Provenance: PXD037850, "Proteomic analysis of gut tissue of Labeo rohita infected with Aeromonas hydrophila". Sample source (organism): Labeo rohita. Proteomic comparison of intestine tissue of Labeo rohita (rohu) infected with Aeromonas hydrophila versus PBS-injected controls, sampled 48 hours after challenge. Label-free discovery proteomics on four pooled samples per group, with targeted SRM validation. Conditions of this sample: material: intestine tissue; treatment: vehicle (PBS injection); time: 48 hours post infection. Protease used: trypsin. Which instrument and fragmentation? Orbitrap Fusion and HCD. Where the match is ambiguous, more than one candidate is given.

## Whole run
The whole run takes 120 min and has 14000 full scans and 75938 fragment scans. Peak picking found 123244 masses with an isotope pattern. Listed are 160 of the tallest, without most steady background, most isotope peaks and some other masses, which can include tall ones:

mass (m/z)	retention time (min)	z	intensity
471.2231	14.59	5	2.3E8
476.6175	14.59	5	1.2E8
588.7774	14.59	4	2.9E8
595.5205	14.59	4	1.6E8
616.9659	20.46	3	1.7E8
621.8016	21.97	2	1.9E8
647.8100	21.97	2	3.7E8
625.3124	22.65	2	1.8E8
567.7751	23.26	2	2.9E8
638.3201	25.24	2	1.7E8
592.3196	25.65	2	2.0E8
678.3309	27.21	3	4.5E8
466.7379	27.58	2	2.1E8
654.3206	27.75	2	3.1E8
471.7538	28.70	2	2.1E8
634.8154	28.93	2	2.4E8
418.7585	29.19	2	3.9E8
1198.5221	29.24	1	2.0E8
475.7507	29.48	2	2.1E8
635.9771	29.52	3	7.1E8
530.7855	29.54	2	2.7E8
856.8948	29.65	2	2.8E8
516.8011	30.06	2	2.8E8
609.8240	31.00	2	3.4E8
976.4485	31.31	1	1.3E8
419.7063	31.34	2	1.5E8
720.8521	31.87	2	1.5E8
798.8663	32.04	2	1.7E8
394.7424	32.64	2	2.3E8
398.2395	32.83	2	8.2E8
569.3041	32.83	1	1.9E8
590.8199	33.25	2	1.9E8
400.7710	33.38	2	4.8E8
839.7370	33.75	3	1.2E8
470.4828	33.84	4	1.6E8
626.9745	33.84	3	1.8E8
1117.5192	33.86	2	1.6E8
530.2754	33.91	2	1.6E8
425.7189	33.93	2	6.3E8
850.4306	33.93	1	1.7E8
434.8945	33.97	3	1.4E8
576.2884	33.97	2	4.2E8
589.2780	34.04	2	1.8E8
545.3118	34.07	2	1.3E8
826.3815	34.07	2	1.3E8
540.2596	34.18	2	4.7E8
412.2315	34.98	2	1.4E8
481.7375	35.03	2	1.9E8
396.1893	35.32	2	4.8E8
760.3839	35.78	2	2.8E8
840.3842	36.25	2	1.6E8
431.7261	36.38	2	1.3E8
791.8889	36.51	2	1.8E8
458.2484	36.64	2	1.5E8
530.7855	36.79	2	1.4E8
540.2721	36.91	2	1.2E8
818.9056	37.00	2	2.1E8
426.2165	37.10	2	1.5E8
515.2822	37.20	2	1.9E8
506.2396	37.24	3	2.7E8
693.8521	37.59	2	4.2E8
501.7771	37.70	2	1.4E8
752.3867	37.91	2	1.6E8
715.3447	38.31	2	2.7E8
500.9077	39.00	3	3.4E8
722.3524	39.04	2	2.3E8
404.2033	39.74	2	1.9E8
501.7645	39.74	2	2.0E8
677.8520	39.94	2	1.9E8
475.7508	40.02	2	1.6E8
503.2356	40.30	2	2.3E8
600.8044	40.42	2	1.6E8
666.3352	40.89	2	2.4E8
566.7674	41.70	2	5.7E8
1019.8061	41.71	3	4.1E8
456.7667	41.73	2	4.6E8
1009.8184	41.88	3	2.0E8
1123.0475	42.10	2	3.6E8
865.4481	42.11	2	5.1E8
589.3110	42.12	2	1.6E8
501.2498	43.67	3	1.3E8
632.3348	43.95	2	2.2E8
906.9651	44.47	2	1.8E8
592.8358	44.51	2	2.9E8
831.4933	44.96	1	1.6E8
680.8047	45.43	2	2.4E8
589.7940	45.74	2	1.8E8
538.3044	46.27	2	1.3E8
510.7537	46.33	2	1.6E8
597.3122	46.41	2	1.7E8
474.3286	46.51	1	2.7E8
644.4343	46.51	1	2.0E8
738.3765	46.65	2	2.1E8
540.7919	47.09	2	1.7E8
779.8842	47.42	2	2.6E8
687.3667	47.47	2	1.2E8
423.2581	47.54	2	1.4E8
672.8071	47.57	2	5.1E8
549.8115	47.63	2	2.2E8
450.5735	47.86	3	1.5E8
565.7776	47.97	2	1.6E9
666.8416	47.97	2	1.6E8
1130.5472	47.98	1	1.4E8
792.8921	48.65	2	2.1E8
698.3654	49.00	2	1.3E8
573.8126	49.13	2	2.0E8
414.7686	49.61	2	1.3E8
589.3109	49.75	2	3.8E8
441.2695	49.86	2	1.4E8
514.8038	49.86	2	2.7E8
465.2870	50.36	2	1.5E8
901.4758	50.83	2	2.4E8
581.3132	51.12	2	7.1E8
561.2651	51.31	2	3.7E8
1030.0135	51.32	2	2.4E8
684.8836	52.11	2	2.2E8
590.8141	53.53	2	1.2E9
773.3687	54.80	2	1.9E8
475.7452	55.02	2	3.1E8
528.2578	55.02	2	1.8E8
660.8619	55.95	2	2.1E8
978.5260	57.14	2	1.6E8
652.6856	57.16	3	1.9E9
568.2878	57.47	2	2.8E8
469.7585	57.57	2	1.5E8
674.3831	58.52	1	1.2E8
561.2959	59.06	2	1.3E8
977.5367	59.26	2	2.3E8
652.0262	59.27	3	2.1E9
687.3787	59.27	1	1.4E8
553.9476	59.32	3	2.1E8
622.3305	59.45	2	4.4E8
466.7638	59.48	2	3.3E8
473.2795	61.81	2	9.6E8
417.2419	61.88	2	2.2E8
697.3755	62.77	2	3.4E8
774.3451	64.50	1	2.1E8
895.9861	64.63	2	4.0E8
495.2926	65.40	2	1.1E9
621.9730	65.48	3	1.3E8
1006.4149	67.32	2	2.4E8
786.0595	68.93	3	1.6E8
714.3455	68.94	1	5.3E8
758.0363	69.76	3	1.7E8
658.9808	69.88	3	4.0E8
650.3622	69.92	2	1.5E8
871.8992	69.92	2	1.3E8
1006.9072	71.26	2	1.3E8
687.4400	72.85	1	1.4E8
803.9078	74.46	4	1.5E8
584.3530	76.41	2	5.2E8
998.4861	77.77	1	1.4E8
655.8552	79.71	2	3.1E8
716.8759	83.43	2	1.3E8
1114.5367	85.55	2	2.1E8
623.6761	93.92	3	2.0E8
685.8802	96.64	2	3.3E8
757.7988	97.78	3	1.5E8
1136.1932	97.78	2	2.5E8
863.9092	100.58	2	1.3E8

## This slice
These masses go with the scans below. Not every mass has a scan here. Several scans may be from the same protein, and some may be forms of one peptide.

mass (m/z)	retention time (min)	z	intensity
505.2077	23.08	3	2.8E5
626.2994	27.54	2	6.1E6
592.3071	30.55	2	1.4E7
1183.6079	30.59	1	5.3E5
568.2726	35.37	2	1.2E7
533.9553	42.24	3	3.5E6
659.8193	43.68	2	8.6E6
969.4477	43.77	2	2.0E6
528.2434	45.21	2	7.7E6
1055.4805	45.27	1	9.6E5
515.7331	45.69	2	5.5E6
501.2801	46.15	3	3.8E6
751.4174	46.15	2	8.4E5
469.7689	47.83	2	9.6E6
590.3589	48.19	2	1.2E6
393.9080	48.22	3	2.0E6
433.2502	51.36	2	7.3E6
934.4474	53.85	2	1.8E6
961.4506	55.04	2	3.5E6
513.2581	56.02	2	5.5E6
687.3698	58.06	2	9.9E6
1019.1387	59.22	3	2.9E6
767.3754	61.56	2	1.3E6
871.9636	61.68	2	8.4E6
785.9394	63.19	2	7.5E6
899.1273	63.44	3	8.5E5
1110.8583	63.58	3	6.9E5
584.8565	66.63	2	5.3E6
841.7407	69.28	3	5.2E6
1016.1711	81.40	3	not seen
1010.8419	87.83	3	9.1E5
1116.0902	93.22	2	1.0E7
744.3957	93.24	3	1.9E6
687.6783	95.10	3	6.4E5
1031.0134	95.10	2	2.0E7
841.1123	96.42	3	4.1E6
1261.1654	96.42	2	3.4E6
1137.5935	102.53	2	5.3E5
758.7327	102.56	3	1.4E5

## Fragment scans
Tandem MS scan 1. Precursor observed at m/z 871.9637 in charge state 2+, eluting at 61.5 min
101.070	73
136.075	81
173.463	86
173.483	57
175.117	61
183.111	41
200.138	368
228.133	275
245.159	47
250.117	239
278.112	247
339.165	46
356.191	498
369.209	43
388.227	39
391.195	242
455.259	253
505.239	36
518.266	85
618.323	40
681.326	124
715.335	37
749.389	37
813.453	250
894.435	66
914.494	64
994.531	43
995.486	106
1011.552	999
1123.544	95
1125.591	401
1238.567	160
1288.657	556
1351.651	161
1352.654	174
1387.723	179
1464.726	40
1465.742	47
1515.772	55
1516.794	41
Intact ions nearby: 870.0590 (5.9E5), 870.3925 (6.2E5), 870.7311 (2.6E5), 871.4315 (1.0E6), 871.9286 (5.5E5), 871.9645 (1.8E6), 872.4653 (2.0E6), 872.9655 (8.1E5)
Candidate peptides:
- NIQVYNPTPNTLNVR [0.99]
Fragment ions: immonium Q 101.070, immonium Y 136.075, y1 175.117, a2 200.138, b2 228.133, b3-17 339.165, b3 356.191, y3 388.227, b4 455.259, int QVYN 505.239, b5 618.323, b6-17 715.335, y13-18^2 749.389, y7 813.453, y8 914.494, y9-17 994.531, y9 1011.552, b10-18 1123.544, y10 1125.591, y11 1288.657, y12 1387.723, y13 1515.772
Another precursor seems to contribute: NYILDQTNVYGSAQR [z=2] - b2 278.112, b3 391.195, y5 518.266, y6 681.326, y8 894.435, y9 995.486, y11 1238.567, y12 1351.651, y13 1464.726

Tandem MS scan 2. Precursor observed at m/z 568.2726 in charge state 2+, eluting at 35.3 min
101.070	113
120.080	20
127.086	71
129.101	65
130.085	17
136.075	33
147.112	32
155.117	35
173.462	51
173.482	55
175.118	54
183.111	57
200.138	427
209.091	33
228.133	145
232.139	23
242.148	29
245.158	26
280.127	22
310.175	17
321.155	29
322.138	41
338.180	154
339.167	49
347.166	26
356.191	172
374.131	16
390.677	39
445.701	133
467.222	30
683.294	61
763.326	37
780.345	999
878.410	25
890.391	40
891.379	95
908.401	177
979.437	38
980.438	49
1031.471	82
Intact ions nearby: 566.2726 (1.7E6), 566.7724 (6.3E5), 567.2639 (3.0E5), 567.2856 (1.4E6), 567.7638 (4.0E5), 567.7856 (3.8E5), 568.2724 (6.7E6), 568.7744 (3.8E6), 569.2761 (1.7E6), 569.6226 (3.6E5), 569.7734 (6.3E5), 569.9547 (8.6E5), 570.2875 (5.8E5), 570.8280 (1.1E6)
Candidate peptides:
- NLQPDTEYR [0.99]
Fragment ions: immonium Q 101.070, immonium Y 136.075, y1 175.118, a2 200.138, b2 228.133, int LQ 242.148, y2-17 321.155, y2 338.180, b3-17 339.167, b3 356.191, y6^2 390.677, y7-18^2 445.701, y3 467.222, y5 683.294, y6-17 763.326, y6 780.345, y7-18 890.391, y7-17 891.379, y7 908.401

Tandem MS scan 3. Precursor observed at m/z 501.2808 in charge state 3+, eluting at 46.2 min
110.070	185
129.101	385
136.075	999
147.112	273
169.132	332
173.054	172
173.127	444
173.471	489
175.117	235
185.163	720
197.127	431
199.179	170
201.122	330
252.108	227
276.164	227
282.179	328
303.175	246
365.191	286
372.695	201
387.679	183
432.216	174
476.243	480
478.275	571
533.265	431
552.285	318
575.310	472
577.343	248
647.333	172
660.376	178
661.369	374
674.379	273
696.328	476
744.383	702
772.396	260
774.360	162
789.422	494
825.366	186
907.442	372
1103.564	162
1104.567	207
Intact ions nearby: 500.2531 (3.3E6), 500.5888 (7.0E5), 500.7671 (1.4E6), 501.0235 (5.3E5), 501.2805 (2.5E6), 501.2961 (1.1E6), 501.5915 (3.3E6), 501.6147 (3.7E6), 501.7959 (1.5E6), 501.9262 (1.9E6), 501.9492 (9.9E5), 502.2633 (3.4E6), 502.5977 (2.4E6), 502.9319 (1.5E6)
Candidate peptides:
- VTVVPVYPDAEGKK [0.90]
Fragment ions: y1-18 129.101, immonium Y 136.075, y1 147.112, a2 173.127, b2 201.122, b3-18 282.179, y7^2 372.695, y10^2 552.285, y6 647.333, y7 744.383, y8 907.442, y10 1103.564, y10+i 1104.567

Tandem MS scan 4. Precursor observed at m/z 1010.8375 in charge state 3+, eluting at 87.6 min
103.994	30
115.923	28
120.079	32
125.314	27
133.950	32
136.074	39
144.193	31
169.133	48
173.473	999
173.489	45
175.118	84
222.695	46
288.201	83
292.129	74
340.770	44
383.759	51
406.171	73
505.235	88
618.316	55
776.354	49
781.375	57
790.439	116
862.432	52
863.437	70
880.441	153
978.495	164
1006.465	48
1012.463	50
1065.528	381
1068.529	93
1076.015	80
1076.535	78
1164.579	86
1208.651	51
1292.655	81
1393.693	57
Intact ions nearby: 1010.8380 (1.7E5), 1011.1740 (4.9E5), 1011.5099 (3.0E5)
Candidate peptides:
- QYNVIYVPVAGGASSMTQVSGMSTNTVLR [0.90]
Fragment ions: immonium Y 136.074, y1 175.118, y2 288.201, b2 292.129, b3 406.171, b4 505.235, b5 618.316, b6 781.375, y7 790.439, b7-18 862.432, b7-17 863.437, b7 880.441, y9 978.495, y10 1065.528, y22^2 1076.015, y11 1164.579, y12 1292.655, y13 1393.693

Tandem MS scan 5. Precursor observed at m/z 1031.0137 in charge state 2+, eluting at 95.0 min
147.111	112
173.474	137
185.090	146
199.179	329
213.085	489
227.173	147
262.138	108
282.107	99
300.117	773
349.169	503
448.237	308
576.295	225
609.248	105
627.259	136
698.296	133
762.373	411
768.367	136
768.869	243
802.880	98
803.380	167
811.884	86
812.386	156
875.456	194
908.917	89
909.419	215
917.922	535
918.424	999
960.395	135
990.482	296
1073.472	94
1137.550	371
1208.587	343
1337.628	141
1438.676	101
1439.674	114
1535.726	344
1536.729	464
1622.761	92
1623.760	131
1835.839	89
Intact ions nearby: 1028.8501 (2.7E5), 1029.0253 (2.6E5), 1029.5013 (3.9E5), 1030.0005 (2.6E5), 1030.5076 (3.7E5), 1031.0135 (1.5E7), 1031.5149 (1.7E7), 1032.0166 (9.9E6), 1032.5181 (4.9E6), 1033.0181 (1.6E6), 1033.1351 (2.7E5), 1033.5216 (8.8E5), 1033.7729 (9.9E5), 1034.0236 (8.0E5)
Candidate peptides:
- LLPDSPTEAFDIWQVSDK [0.99]
Fragment ions: y1 147.111, int SP 185.090, a2 199.179, int PD 213.085, b2 227.173, y2 262.138, int PDS-18 282.107, int PDS 300.117, y3 349.169, y4 448.237, y5 576.295, int PDSPTE 627.259, y6 762.373, y13^2 768.367, y13^2+i 768.869, y14-18^2 802.880, y14-18^2+i 803.380, y14^2 811.884, y14^2+i 812.386, y7 875.456, y16-18^2 908.917, y16^2 917.922, y16^2+i 918.424, y8 990.482, y9 1137.550, y10 1208.587, y11 1337.628, y12 1438.676, y12+i 1439.674, y13 1535.726, y13+i 1536.729, y14 1622.761, y14+i 1623.760

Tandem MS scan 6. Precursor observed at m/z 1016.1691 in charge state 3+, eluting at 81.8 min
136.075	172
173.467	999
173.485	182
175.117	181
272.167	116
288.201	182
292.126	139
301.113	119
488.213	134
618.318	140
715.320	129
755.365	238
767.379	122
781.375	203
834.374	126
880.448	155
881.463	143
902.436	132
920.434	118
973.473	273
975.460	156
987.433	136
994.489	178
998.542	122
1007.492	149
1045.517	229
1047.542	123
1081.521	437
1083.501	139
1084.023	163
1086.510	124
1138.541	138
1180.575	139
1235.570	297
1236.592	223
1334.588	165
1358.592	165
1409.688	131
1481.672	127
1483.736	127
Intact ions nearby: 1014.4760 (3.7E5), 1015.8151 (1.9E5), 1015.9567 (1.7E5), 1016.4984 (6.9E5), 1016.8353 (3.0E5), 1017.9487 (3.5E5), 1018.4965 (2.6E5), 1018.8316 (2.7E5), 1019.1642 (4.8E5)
Relative to scan 4, this peptide measures about 15.99 Da heavier. Shared peaks include that scan's b2, b5, b6, b7, y1 and y2. Moved by the same mass, divided by the ion's charge: that scan's y9 to 994.489, y10 to 1081.521, y11 to 1180.575, y13 to 1409.688, y22^2 to 1084.023.
Candidate peptides:
- QYNVIYVPVAGGASSMTQVSGM[+15.9949]STNTVLR [0.90]
Fragment ions: immonium Y 136.075, y1 175.117, y2 288.201, b2 292.126, b4-17 488.213, b5 618.318, b6 781.375, b7 880.448, y8-17 920.434, y28^3 973.473, y9 994.489, y10 1081.521, y22^2 1084.023, y11 1180.575, y13 1409.688

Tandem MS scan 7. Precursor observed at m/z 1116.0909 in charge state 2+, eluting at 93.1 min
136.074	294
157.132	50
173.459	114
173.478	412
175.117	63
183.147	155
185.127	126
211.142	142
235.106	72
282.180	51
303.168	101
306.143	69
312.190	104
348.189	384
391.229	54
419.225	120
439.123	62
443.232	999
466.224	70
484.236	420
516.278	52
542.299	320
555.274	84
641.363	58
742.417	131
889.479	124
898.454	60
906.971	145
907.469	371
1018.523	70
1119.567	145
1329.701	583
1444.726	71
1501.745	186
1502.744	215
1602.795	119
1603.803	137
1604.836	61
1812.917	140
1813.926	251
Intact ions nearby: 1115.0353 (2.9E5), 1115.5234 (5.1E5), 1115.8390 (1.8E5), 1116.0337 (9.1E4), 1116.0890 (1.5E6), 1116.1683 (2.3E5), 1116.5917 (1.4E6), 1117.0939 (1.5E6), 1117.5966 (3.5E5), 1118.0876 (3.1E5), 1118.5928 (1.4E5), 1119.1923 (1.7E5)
Candidate peptides:
- IAYAPLTGDPITEFTVVPGNR [0.99]
Fragment ions: immonium Y 136.074, a2 157.132, y1 175.117, int PL-28 183.147, b2 185.127, int PL 211.142, int AY 235.106, int APL 282.180, int AYA 306.143, int PLT 312.190, b3 348.189, a4 391.229, b4 419.225, y4 443.232, int PLTGD 484.236, b5 516.278, y5 542.299, y6 641.363, y7 742.417, y8 889.479, y17-17^2 898.454, y17^2 906.971, y9 1018.523, y10 1119.567, y12 1329.701, y13 1444.726, y14 1501.745, y14+i 1502.744, y15 1602.795, y15+i 1603.803, y17 1812.917, y17+i 1813.926

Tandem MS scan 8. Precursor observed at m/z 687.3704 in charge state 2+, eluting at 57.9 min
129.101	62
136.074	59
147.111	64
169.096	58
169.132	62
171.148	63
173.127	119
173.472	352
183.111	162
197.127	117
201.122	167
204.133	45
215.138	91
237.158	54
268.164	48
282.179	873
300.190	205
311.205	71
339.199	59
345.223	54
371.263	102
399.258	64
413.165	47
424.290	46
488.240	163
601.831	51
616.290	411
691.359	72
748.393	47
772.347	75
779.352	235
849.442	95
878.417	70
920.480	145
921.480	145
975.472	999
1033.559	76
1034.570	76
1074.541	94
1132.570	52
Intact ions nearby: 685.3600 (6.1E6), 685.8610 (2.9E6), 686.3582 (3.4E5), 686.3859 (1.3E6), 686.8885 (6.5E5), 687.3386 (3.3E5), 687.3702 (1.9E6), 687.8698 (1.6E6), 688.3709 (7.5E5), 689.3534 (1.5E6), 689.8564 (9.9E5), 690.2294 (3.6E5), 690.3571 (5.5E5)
Against scan 3, the neutral mass is about 128.09 Da lighter. The peaks in common include scan 3's b2 and y1. Shifted by that mass, divided by the ion's charge: that scan's y7 to 616.290 (y6 here), y8 to 779.352 (y7 here), y10 to 975.472 (y9 here), y10^2 to 488.240 (y9^2 here).
Candidate peptides:
- VTVVPVYPDAEGK [0.99]
Fragment ions: y1-18 129.101, immonium Y 136.074, y1 147.111, int VP-28 169.132, a2 173.127, b2-18 183.111, int VP 197.127, b2 201.122, y2 204.133, b3-18 282.179, b3 300.190, a4 371.263, b4 399.258, int PDAE 413.165, y9^2 488.240, y6 616.290, y7 779.352, y8 878.417, y9 975.472, y10 1074.541

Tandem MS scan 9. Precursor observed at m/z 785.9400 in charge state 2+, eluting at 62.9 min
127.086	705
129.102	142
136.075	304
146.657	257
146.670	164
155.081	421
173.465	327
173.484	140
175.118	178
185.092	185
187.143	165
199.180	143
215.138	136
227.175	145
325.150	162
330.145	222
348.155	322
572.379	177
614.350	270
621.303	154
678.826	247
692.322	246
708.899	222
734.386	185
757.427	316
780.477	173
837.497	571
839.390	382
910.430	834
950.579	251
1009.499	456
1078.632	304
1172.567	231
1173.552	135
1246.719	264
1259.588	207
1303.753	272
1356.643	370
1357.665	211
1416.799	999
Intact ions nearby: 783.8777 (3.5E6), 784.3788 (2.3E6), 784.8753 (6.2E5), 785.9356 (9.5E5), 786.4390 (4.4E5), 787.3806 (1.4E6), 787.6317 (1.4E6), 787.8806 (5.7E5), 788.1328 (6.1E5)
Candidate peptides:
- GPP[+15.9949]GPAGAIGPIGPAGIR [0.90]
Fragment ions: a2 127.086, b2 155.081, y1 175.118, b4 325.150, b8 621.303, y16^2 708.899, b9 734.386, y17^2 757.427, y8 780.477, y9 837.497, y10 950.579, y12 1078.632, y14 1246.719, y15 1303.753, y16 1416.799

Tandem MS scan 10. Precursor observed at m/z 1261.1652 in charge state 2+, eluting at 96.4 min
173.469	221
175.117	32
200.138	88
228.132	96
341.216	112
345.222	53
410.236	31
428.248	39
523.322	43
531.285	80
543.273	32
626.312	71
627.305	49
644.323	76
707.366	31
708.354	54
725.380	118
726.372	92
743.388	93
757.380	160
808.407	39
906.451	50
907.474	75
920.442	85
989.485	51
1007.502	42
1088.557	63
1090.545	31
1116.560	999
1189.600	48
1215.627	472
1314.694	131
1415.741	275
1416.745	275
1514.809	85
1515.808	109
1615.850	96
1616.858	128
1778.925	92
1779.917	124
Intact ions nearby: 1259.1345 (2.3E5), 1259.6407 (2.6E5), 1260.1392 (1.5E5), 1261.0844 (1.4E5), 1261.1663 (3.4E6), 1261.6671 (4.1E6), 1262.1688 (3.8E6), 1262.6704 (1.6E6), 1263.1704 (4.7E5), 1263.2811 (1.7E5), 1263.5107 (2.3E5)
Candidate peptides:
- NLLSDTVYTVTVVPVYPEGEGLR [0.99]
Fragment ions: y1 175.117, a2 200.138, b2 228.132, b3 341.216, y3 345.222, b4-18 410.236, b4 428.248, y5 531.285, b5 543.273, b6-18 626.312, b6 644.323, b7-18 725.380, b7 743.388, y7 757.380, b8 906.451, y8 920.442, b9-18 989.485, b9 1007.502, b10-18 1088.557, y10 1116.560, b11-18 1189.600, y11 1215.627, y12 1314.694, y13 1415.741, y13+i 1416.745, y14 1514.809, y14+i 1515.808, y15 1615.850, y15+i 1616.858, y16 1778.925, y16+i 1779.917

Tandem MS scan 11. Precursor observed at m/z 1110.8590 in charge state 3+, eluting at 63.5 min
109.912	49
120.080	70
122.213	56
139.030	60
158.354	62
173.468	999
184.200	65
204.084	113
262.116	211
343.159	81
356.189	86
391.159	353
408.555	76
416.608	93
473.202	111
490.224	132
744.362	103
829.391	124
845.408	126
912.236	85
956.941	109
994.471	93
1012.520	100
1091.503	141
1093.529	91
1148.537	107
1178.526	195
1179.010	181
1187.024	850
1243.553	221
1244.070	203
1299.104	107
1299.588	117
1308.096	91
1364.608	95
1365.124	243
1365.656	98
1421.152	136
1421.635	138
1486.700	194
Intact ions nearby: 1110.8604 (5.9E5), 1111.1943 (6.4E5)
Candidate peptides: no peptide assigned

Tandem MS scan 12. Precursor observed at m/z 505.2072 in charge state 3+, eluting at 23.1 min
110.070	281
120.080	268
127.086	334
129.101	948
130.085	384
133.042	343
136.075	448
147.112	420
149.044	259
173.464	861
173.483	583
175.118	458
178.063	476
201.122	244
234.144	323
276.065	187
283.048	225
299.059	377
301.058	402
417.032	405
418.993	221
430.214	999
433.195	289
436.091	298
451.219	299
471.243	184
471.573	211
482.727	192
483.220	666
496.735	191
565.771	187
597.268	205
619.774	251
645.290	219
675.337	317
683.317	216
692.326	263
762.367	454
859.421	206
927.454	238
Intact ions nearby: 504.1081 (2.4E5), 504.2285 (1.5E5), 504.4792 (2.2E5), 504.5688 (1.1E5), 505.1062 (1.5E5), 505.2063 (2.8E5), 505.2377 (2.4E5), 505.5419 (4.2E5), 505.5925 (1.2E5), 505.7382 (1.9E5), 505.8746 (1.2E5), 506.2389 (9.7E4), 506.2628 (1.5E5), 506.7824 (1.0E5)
Candidate peptides:
- C[+57.0215]C[+57.0215]DLPSM[+15.9949]RDESK [0.90]
Fragment ions: y1-18 129.101, y1-17 130.085, a1 133.042, y1 147.112, y2 234.144, b3 436.091, y8-64^2 451.219, y8^2 483.220, y10^2 597.268

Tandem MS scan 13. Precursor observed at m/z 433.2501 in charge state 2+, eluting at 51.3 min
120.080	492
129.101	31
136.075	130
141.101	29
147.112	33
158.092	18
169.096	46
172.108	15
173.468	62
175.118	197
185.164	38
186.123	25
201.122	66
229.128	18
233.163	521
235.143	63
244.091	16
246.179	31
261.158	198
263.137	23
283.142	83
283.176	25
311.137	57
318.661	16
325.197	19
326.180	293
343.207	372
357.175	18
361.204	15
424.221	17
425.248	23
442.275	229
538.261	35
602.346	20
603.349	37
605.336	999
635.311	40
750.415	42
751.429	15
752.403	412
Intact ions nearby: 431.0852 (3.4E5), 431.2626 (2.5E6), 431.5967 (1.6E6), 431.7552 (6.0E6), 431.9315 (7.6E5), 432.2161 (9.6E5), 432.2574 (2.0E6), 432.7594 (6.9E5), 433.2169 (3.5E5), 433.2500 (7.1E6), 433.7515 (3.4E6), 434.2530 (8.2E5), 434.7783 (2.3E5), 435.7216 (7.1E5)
Candidate peptides:
- IFYVPAR [0.99]
Fragment ions: immonium F 120.080, immonium Y 136.075, int PA-28 141.101, y1-17 158.092, int PA 169.096, y1 175.118, y2-17 229.128, a2 233.163, int YV-28 235.143, b2 261.158, int YV 263.137, int FY-28 283.142, int FY 311.137, y3-18 325.197, y3-17 326.180, y3 343.207, b3 424.221, y4-17 425.248, y4 442.275, y5 605.336, y6 752.403

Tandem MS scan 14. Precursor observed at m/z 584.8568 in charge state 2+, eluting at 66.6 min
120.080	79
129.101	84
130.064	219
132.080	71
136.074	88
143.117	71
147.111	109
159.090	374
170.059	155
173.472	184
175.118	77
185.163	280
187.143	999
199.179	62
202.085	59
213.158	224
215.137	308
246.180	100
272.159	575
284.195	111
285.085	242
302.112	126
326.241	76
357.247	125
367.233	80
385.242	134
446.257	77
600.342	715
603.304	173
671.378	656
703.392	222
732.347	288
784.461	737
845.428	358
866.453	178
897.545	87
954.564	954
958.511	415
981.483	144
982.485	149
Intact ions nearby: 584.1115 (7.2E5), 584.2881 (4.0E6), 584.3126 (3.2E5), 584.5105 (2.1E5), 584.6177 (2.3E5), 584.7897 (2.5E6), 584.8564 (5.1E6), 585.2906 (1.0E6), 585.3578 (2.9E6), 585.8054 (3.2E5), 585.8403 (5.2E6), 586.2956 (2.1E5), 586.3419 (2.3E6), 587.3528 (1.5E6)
Candidate peptides:
- TLGLLAPQSLR [0.99]
Fragment ions: y1 175.118, a2 187.143, b2 215.137, b3 272.159, int LGL 284.195, a4 357.247, b4-18 367.233, b4 385.242, y5 600.342, y6 671.378, y7 784.461, y8 897.545, y9 954.564
Another precursor seems to contribute: WDYGSLAEVK [z=2] - y1 147.111, y2 246.180, b2 302.112, y4 446.257, y7 703.392, y8 866.453, y9 981.483

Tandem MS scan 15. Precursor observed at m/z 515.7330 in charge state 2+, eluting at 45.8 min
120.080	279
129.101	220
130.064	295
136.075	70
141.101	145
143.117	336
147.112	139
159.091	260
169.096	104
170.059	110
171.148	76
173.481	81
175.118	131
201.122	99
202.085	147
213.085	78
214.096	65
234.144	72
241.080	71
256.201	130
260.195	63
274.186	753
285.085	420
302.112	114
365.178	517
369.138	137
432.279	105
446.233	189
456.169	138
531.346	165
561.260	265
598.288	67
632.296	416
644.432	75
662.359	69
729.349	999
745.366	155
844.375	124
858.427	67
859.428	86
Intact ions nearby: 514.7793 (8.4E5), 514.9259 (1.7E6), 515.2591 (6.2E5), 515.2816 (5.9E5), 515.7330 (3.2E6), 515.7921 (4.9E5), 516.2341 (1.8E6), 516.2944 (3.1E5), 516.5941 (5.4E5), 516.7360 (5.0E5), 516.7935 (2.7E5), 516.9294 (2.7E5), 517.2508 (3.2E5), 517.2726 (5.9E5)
Candidate peptides:
- WDPADGDVR [0.99]
Fragment ions: int PA-28 141.101, immonium W 159.091, int PA 169.096, y1 175.118, int DP 213.085, y2 274.186, b2 302.112, y7^2 365.178, y4 446.233, int PADGD 456.169, y5 561.260, y6 632.296, y7 729.349, y8 844.375

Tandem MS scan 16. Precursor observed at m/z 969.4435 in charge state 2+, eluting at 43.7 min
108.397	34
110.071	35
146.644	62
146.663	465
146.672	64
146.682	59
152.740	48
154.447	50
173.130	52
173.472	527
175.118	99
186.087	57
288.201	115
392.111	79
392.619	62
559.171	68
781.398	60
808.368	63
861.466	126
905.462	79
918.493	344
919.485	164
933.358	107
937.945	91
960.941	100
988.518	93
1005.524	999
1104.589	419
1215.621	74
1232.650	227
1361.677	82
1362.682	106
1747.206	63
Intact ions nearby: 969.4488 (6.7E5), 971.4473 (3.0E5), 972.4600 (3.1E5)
Candidate peptides:
- GGAEDM[+15.9949]EQVSGGTTNTVLR [0.99]
Fragment ions: y1 175.118, b3 186.087, y2 288.201, int EDM[+15.9949] 392.111, b6-18 559.171, y8 861.466, y9 918.493, b9 933.358, y10 1005.524, y11 1104.589, y12-17 1215.621, y12 1232.650

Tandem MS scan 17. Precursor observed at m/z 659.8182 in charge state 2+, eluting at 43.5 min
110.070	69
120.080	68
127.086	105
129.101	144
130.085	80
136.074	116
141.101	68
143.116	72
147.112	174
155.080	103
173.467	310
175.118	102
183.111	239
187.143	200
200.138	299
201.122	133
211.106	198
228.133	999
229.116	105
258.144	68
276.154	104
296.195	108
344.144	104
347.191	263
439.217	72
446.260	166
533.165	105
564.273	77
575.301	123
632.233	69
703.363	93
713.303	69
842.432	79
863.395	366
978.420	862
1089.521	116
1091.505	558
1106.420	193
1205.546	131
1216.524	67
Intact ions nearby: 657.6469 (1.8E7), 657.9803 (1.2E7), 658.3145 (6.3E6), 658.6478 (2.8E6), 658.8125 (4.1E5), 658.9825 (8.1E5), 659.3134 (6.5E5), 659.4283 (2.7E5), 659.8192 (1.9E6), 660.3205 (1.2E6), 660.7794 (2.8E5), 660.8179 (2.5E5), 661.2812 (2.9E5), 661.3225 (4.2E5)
Candidate peptides:
- LNIDC[+57.0215]QEVAEK [0.99]
Fragment ions: y1-18 129.101, y1-17 130.085, y1 147.112, a2 200.138, int ID-28 201.122, b2-17 211.106, b2 228.133, int ID 229.116, y2-18 258.144, y2 276.154, y3 347.191, b4-17 439.217, y4 446.260, int DC[+57.0215]QE 533.165, y5 575.301, y6 703.363, y7 863.395, y8 978.420, y9 1091.505, y10 1205.546

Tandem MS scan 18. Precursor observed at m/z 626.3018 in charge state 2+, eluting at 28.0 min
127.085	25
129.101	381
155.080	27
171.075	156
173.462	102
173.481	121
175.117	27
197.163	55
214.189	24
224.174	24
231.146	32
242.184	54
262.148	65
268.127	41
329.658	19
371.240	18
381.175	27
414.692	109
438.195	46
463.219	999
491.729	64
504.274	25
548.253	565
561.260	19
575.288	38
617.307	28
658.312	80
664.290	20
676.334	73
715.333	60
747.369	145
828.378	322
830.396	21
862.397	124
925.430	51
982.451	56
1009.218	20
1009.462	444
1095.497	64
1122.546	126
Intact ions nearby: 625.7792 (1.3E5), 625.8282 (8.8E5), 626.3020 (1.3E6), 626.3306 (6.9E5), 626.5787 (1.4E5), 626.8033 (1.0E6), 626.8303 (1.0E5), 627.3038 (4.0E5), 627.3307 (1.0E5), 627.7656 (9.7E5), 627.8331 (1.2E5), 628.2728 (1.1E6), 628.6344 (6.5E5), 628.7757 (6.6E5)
Candidate peptides:
- GVP[+15.9949]GPP[+15.9949]GPP[+15.9949]GESR [0.75]
- something unlisted [0.25]
Fragment ions: int GP-28 127.085, a2 129.101, int GP 155.080, int P[+15.9949]G 171.075, y1 175.117, y2 262.148, int P[+15.9949]GP 268.127, y6^2 329.658, int P[+15.9949]GPP[+15.9949] 381.175, y8^2 414.692, int P[+15.9949]GPP[+15.9949]G 438.195, y9^2 463.219, y10^2 491.729, y11^2 548.253, y5 561.260, y6 658.312, y7 715.333, y8 828.378, y9 925.430, y10 982.451, y11 1095.497

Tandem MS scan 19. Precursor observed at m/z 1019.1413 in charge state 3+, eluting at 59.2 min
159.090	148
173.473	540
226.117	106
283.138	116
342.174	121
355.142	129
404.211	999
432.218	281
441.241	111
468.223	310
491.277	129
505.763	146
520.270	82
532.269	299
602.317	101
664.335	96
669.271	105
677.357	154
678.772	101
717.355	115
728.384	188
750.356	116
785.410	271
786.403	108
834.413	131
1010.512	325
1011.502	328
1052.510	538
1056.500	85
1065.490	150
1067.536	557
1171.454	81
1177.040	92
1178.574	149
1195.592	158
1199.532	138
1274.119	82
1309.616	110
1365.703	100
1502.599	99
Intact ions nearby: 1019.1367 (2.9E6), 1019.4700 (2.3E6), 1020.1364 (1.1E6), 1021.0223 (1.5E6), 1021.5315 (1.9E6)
Candidate peptides:
- C[+57.0215]PPLPNAC[+57.0215]TC[+57.0215]TTESTGLQGPQGPVGAP[+15.9949]GSK [0.40]
- something unlisted [0.60]
Fragment ions: int PQ 226.117, int PNA 283.138, b3 355.142, y4 404.211, b4 468.223, y11^2 505.763, y6 532.269, y8 728.384, b7 750.356, y9 785.410, y11 1010.512, y12 1067.536, b10 1171.454, y13-17 1178.574, y13 1195.592, y15 1365.703, b13 1502.599

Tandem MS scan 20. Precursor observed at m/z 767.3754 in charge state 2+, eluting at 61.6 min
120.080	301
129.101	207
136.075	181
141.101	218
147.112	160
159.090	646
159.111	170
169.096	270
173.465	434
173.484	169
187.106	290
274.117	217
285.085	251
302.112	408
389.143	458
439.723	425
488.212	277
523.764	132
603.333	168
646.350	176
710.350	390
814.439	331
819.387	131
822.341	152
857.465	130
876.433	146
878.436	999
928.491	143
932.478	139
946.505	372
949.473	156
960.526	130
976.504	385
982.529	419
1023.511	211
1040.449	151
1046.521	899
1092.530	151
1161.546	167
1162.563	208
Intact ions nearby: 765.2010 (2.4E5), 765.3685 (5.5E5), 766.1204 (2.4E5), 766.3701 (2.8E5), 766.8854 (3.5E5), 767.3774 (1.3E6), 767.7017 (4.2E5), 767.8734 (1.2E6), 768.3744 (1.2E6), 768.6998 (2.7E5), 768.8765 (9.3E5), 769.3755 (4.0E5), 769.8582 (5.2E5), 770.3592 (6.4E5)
Candidate peptides:
- VSWDPAPAPVM[+15.9949]GYK [0.99]
Fragment ions: y1-18 129.101, immonium Y 136.075, y1 147.112, immonium W 159.090, a2 159.111, b2-18 169.096, b2 187.106, int SW 274.117, int WD 302.112, int SWD 389.143, y8^2 439.723, b4 488.212, y10^2 523.764, y6-64 646.350, y6 710.350, y8-64 814.439, y8 878.436, y9 949.473, y10-64 982.529, y10 1046.521, y11 1161.546

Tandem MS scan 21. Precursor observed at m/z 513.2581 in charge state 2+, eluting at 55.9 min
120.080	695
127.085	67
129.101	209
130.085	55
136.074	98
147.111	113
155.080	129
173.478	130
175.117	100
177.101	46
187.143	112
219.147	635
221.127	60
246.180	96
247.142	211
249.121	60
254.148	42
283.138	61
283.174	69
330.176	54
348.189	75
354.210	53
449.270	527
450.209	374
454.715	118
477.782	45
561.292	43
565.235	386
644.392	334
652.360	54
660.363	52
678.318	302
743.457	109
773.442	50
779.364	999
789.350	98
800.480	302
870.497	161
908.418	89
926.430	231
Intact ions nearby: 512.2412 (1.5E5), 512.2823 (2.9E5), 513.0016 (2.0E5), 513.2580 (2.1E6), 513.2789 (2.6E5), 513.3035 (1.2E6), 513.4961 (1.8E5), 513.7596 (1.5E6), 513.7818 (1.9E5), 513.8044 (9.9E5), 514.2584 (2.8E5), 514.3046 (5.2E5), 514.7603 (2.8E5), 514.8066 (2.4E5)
Candidate peptides:
- VFTLDSGMR [0.99]
Fragment ions: immonium F 120.080, y1 175.117, a2 219.147, int FT-28 221.127, b2 247.142, int FT 249.121, b3-18 330.176, b3 348.189, y4 450.209, y8-18^2 454.715, y5 565.235, y6 678.318, y7 779.364, y8-18 908.418, y8 926.430
Another precursor seems to contribute: AGPGVGDLIVK [z=2] - y1 147.111, y2 246.180, b4 283.138, y6 644.392, y7 743.457, y8 800.480

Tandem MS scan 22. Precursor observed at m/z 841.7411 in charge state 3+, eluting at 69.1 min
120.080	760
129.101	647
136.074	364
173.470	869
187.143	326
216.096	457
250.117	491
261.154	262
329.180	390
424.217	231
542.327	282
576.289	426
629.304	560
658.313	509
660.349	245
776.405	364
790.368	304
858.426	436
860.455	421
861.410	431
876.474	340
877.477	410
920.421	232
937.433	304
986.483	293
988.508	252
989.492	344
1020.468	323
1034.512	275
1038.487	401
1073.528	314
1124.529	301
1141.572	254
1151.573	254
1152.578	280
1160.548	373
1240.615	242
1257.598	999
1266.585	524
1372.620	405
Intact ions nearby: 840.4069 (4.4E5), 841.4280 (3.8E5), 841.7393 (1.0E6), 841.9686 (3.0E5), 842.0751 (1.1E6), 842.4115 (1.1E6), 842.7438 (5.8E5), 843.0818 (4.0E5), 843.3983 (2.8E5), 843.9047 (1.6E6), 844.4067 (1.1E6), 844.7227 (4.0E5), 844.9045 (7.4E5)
Candidate peptides:
- NYKPETGFTIDPSSQTVSFYNK [0.99]
Fragment ions: immonium F 120.080, y1-18 129.101, immonium Y 136.074, int SQ 216.096, a2 250.117, y2 261.154, int QTV 329.180, y3 424.217, b10^2 576.289, y11^2 629.304, y5 658.313, b7 790.368, y7 858.426, b8-17 920.421, b8 937.433, y8 986.483, b9-18 1020.468, b9 1038.487, y9 1073.528, b10 1151.573, b10+i 1152.578, y10 1160.548, y11 1257.598, b11 1266.585, y12 1372.620

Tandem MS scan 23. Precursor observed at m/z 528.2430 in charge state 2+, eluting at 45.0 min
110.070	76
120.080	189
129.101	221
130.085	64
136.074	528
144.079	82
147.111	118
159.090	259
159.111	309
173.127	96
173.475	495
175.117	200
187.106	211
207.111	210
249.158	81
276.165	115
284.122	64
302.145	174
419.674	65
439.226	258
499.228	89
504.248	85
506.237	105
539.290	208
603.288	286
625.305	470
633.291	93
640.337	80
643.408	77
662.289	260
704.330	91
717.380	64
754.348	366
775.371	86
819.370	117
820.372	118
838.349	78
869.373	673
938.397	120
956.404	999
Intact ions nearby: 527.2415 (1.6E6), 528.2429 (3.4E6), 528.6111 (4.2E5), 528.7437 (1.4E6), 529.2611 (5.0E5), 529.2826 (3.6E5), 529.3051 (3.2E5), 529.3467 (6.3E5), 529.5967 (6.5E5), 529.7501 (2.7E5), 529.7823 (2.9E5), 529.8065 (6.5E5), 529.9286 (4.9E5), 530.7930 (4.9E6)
Candidate peptides:
- VSDEWYTR [0.99]
Fragment ions: immonium Y 136.074, immonium W 159.090, a2 159.111, y1 175.117, b2 187.106, y2 276.165, b3-18 284.122, y3 439.226, y4 625.305, y5 754.348, y6 869.373, y7-18 938.397, y7 956.404

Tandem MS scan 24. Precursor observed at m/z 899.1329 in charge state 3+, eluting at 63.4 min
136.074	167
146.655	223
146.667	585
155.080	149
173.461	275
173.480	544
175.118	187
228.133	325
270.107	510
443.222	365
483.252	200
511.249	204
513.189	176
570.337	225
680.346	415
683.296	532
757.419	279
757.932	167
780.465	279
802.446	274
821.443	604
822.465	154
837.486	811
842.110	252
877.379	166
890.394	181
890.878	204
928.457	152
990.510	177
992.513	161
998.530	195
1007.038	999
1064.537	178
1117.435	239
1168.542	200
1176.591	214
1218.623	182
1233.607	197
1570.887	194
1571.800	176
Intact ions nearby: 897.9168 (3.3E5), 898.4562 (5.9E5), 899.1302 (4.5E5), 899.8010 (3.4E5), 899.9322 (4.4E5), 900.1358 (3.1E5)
Candidate peptides: not identified

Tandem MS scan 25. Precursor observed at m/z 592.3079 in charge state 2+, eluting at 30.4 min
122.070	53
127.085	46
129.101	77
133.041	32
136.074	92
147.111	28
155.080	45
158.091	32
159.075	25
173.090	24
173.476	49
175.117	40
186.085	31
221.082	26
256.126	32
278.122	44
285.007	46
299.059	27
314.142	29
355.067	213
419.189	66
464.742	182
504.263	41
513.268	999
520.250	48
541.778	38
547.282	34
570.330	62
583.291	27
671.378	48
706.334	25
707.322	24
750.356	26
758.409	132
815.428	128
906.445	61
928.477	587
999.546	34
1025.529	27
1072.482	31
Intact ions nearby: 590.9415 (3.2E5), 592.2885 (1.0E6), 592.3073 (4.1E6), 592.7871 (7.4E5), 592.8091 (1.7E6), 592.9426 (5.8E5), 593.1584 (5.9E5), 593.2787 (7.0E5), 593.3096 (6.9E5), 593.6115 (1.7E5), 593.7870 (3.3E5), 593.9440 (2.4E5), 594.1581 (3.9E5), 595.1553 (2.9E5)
Candidate peptides:
- TGPP[+15.9949]GSTGPAGIR [0.90]
Fragment ions: int GP-28 127.085, int GP 155.080, y1-17 158.091, b2 159.075, y1 175.117, b3 256.126, y10^2 464.742, y11-18^2 504.263, y11^2 513.268, y12^2 541.778, y6 570.330, precursor-18^2 583.291, y7 671.378, y8 758.409, y9 815.428, y10 928.477, y11 1025.529

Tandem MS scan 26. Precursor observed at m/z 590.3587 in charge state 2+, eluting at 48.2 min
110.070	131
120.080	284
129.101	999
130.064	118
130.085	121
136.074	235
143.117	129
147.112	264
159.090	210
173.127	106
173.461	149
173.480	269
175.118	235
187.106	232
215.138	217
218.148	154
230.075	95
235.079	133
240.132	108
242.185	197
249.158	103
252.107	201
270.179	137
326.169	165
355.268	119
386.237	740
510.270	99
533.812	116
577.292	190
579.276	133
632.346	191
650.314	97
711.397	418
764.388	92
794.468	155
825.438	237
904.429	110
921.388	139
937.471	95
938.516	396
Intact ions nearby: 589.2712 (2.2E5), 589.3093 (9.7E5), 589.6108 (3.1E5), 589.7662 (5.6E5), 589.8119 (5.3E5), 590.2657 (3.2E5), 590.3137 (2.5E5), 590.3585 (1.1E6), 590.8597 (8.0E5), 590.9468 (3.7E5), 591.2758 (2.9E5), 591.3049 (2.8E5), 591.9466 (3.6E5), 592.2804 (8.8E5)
Candidate peptides:
- IKLNPLDPAAK [0.99]
Fragment ions: y1-18 129.101, y1-17 130.085, y1 147.112, y2 218.148, int PAA 240.132, b2 242.185, int PLD 326.169, b3 355.268, y4 386.237, y10^2 533.812, y7 711.397, b7 794.468, y8 825.438, y9 938.516

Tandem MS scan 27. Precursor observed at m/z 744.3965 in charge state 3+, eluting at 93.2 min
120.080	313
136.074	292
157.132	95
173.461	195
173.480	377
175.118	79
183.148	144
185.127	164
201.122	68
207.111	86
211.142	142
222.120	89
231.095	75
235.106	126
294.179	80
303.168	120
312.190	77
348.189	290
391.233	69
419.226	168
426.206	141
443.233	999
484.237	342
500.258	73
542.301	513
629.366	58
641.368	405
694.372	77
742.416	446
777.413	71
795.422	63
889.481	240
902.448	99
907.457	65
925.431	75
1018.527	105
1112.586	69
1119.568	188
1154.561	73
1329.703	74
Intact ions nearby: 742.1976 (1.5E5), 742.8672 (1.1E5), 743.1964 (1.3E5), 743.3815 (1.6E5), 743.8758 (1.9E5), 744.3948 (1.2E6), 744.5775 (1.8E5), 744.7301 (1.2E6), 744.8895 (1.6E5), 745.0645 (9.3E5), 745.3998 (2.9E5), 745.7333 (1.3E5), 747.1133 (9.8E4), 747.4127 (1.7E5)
The same neutral mass as scan 7, in a different charge state and at about the same time. The peaks in common include scan 7's y4, y5, y6, y7, y8, y9, y10 and y12.
Candidate peptides:
- IAYAPLTGDPITEFTVVPGNR [0.99]
Fragment ions: immonium F 120.080, immonium Y 136.074, a2 157.132, y1 175.118, int PL-28 183.148, b2 185.127, int TV 201.122, int AY-28 207.111, int PL 211.142, y4^2 222.120, int TE 231.095, int AY 235.106, int PLT-18 294.179, int PLT 312.190, b3 348.189, a4 391.233, b4 419.226, y4-17 426.206, y4 443.233, int PLTGD 484.237, y5 542.301, b6 629.366, y6 641.368, y7 742.416, y8 889.481, b9 902.448, y9 1018.527, b11 1112.586, y10 1119.568, y12 1329.703

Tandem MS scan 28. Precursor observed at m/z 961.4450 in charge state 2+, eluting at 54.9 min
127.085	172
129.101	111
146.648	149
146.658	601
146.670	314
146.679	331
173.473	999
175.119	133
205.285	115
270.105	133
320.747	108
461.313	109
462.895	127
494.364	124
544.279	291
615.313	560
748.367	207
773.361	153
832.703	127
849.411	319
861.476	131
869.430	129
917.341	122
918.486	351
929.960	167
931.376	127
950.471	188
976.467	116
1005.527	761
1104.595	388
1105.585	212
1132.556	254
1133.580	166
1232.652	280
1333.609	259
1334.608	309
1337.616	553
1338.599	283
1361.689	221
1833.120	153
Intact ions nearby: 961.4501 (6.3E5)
Against scan 16, the neutral mass is about 16.00 Da lighter. The peaks in common include that scan's y1, y8, y9, y10, y11 and y12.
Candidate peptides:
- GGAEDMEQVSGGTTNTVLR [0.90]
Fragment ions: y1 175.119, y8 861.476, y9 918.486, y10 1005.527, y11 1104.595, y12 1232.652, y13 1361.689

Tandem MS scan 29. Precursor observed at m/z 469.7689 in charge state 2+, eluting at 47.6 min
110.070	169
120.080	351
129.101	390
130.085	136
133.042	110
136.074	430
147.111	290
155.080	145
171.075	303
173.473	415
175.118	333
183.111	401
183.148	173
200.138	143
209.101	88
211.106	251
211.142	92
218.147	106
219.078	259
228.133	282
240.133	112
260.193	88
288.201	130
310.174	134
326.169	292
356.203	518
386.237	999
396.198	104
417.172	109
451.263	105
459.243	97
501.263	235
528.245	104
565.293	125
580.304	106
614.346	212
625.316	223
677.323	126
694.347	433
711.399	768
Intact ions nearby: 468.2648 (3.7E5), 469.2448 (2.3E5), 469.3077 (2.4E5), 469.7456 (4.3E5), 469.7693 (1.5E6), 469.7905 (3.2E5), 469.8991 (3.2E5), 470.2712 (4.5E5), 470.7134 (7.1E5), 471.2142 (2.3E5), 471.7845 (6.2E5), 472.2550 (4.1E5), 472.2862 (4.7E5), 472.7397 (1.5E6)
Compared with scan 26, the neutral mass is about 241.18 Da lighter. Recurring here: that scan's y1, y2, y4 and y7.
Candidate peptides:
- LNPLDPAAK [0.99]
Fragment ions: y1-18 129.101, y1-17 130.085, y1 147.111, a2 200.138, b2-17 211.106, y2 218.147, b2 228.133, int PAA 240.133, int PLD 326.169, y7^2 356.203, y4 386.237, y5 501.263, int PLDPAA 565.293, y6 614.346, y7 711.399

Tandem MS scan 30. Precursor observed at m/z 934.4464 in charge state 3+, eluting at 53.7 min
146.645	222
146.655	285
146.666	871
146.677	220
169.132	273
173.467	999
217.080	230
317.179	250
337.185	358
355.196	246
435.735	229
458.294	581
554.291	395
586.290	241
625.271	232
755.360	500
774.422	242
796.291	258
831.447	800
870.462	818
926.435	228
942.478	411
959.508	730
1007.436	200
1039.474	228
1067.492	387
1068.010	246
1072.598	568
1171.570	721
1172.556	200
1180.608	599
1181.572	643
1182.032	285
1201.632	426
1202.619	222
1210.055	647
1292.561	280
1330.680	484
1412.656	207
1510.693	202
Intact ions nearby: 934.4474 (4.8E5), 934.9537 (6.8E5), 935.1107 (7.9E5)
Candidate peptides:
- EGPVGPMGPQGPMGPP[+15.9949]GAP[+15.9949]GMP[+15.9949]GPTGKP[+15.9949]GK [0.35]
- something unlisted [0.65]
Fragment ions: y3 317.179, y9^2 435.735, int P[+15.9949]GPTGK 554.291, y12^2 586.290, y16^2 755.360, y9 870.462, y20^2 926.435, b11 1007.436, y23^2 1067.492, y12 1171.570, y25-18^2 1172.556, y26^2 1210.055, b14 1292.561, y15 1412.656

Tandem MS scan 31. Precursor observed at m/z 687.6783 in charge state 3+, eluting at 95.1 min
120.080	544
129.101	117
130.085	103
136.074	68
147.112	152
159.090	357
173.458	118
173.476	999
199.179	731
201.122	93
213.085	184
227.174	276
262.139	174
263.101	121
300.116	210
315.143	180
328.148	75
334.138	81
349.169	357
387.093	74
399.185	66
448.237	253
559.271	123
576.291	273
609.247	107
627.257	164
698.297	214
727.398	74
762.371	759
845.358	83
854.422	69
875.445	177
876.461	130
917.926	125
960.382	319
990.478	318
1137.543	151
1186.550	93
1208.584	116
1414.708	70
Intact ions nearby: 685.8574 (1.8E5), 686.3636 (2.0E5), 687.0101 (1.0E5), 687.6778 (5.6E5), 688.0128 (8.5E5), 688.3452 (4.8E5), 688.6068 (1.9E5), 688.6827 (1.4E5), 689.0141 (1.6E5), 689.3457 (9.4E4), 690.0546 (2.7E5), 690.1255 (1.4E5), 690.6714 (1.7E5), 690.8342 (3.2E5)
The same neutral mass as scan 5, at another charge and at about the same time. Recurring here: scan 5's y4, y5, y6, y7, y8, y9, y10 and y16^2.
Candidate peptides:
- LLPDSPTEAFDIWQVSDK [0.99]
Fragment ions: immonium F 120.080, y1-18 129.101, y1-17 130.085, y1 147.112, immonium W 159.090, a2 199.179, int PD 213.085, b2 227.174, y2 262.139, int FD 263.101, int PDS 300.116, int WQ 315.143, int PTE 328.148, int AFD 334.138, y3 349.169, int PTEA 399.185, y4 448.237, y5-17 559.271, y5 576.291, int PDSPTE 627.257, y6 762.371, y7 875.445, y16^2 917.926, y8 990.478, y9 1137.543, b11 1186.550, y10 1208.584

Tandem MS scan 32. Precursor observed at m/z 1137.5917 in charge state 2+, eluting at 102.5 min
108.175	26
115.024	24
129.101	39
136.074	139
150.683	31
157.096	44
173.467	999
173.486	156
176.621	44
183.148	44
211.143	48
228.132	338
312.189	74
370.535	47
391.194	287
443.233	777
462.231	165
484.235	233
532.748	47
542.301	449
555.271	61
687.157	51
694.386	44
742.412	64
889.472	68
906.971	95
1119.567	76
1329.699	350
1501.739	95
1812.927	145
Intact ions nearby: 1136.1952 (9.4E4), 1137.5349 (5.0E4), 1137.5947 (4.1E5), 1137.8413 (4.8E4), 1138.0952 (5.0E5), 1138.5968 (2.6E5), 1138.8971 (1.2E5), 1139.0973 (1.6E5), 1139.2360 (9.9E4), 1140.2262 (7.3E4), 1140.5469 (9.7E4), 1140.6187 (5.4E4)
Relative to scan 27, the neutral mass is about 43.00 Da heavier. Recurring here: that scan's y4, y5, y7, y8, y10 and y12. Shifted by that mass: scan 27's b2 to 228.132, b3 to 391.194, b4 to 462.231.
Candidate peptides:
- [+43.0058]-IAYAPLTGDPITEFTVVPGNR [0.90]
Fragment ions: a1 129.101, immonium Y 136.074, b1 157.096, int PL-28 183.148, int PL 211.143, b2 228.132, int PLT 312.189, b3 391.194, y4 443.233, b4 462.231, int PLTGD 484.235, y5 542.301, y7 742.412, y8 889.472, y17^2 906.971, y10 1119.567, y12 1329.699, y14 1501.739, y17 1812.927

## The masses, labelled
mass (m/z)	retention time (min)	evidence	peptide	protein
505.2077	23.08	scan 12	C[+57.0215]C[+57.0215]DLPSM[+15.9949]RDESK	Collagen alpha-1(XII) chain (A0A498NK49)
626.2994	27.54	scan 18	GVP[+15.9949]GPP[+15.9949]GPP[+15.9949]GESR (uncertain)	Collagen alpha-1(XII) chain (A0A498NK49), if the peptide is right
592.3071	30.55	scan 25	TGPP[+15.9949]GSTGPAGIR	Collagen alpha-1(XII) chain (A0A498NK49)
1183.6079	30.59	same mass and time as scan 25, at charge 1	TGPP[+15.9949]GSTGPAGIR	Collagen alpha-1(XII) chain (A0A498NK49)
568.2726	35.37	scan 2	NLQPDTEYR	Collagen alpha-1(XII) chain (A0A498NK49)
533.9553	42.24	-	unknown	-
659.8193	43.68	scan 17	LNIDC[+57.0215]QEVAEK	Collagen alpha-1(XII) chain (A0A498NK49)
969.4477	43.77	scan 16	GGAEDM[+15.9949]EQVSGGTTNTVLR	Collagen alpha-1(XII) chain (A0A498NK49)
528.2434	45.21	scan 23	VSDEWYTR	Collagen alpha-1(XII) chain (A0A498NK49)
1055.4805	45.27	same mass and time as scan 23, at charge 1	VSDEWYTR	Collagen alpha-1(XII) chain (A0A498NK49)
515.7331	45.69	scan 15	WDPADGDVR	Collagen alpha-1(XII) chain (A0A498NK49)
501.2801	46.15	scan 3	VTVVPVYPDAEGKK	Collagen alpha-1(XII) chain (A0A498NK49)
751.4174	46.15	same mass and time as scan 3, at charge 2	VTVVPVYPDAEGKK	Collagen alpha-1(XII) chain (A0A498NK49)
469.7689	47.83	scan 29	LNPLDPAAK	Collagen alpha-1(XII) chain (A0A498NK49)
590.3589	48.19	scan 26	IKLNPLDPAAK	Collagen alpha-1(XII) chain (A0A498NK49)
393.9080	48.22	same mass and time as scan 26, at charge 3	IKLNPLDPAAK	Collagen alpha-1(XII) chain (A0A498NK49)
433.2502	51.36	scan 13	IFYVPAR	Collagen alpha-1(XII) chain (A0A498NK49)
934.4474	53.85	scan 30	EGPVGPMGPQGPMGPP[+15.9949]GAP[+15.9949]GMP[+15.9949]GPTGKP[+15.9949]GK (only a guess)	Collagen alpha-1(XII) chain (A0A498NK49), if the peptide is right
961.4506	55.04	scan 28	GGAEDMEQVSGGTTNTVLR	Collagen alpha-1(XII) chain (A0A498NK49)
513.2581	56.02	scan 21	VFTLDSGMR	Collagen alpha-1(XII) chain (A0A498NK49)
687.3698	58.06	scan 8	VTVVPVYPDAEGK	Collagen alpha-1(XII) chain (A0A498NK49)
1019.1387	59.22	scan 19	C[+57.0215]PPLPNAC[+57.0215]TC[+57.0215]TTESTGLQGPQGPVGAP[+15.9949]GSK (only a guess)	Collagen alpha-1(XII) chain (A0A498NK49), if the peptide is right
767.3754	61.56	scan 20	VSWDPAPAPVM[+15.9949]GYK	Collagen alpha-1(XII) chain (A0A498NK49)
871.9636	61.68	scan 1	NIQVYNPTPNTLNVR	Collagen alpha-1(XII) chain (A0A498NK49)
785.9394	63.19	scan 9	GPP[+15.9949]GPAGAIGPIGPAGIR	Collagen alpha-1(XII) chain (A0A498NK49)
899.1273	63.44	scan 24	unknown	-
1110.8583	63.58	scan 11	unknown	-
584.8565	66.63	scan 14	TLGLLAPQSLR	Collagen alpha-1(XII) chain (A0A498NK49)
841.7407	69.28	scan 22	NYKPETGFTIDPSSQTVSFYNK	Collagen alpha-1(XII) chain (A0A498NK49)
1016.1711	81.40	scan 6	QYNVIYVPVAGGASSMTQVSGM[+15.9949]STNTVLR	Collagen alpha-1(XII) chain (A0A498NK49)
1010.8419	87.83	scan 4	QYNVIYVPVAGGASSMTQVSGMSTNTVLR	Collagen alpha-1(XII) chain (A0A498NK49)
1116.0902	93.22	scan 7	IAYAPLTGDPITEFTVVPGNR	Collagen alpha-1(XII) chain (A0A498NK49)
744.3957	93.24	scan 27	IAYAPLTGDPITEFTVVPGNR	Collagen alpha-1(XII) chain (A0A498NK49)
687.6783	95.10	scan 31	LLPDSPTEAFDIWQVSDK	Collagen alpha-1(XII) chain (A0A498NK49)
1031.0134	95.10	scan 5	LLPDSPTEAFDIWQVSDK	Collagen alpha-1(XII) chain (A0A498NK49)
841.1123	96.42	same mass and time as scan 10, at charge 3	NLLSDTVYTVTVVPVYPEGEGLR	Collagen alpha-1(XII) chain (A0A498NK49)
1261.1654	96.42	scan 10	NLLSDTVYTVTVVPVYPEGEGLR	Collagen alpha-1(XII) chain (A0A498NK49)
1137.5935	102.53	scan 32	[+43.0058]-IAYAPLTGDPITEFTVVPGNR	Collagen alpha-1(XII) chain (A0A498NK49)
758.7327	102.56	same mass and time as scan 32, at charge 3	[+43.0058]-IAYAPLTGDPITEFTVVPGNR	Collagen alpha-1(XII) chain (A0A498NK49)

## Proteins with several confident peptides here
- Scans 1, 2, 3, 4, 5, 6, 7, 8, 9, 10, 12, 13, 14, 15, 16, 17, 20, 21, 22, 23, 25, 26, 27, 28, 29, 31 and 32: 22 peptides of Collagen alpha-1(XII) chain (ROHU_016329, A0A498NK49). These scans cover residues 3328-3388, 3430-3478, 3493-3507, 3611-3631, 3667-3685, 3688-3701, 3789-3799, 3970-3978, 4141-4180, 4218-4228, 4279-4290, 4383-4400 and 4571-4583 of its 4626 residues. Scans 18, 19 and 30 may belong here too.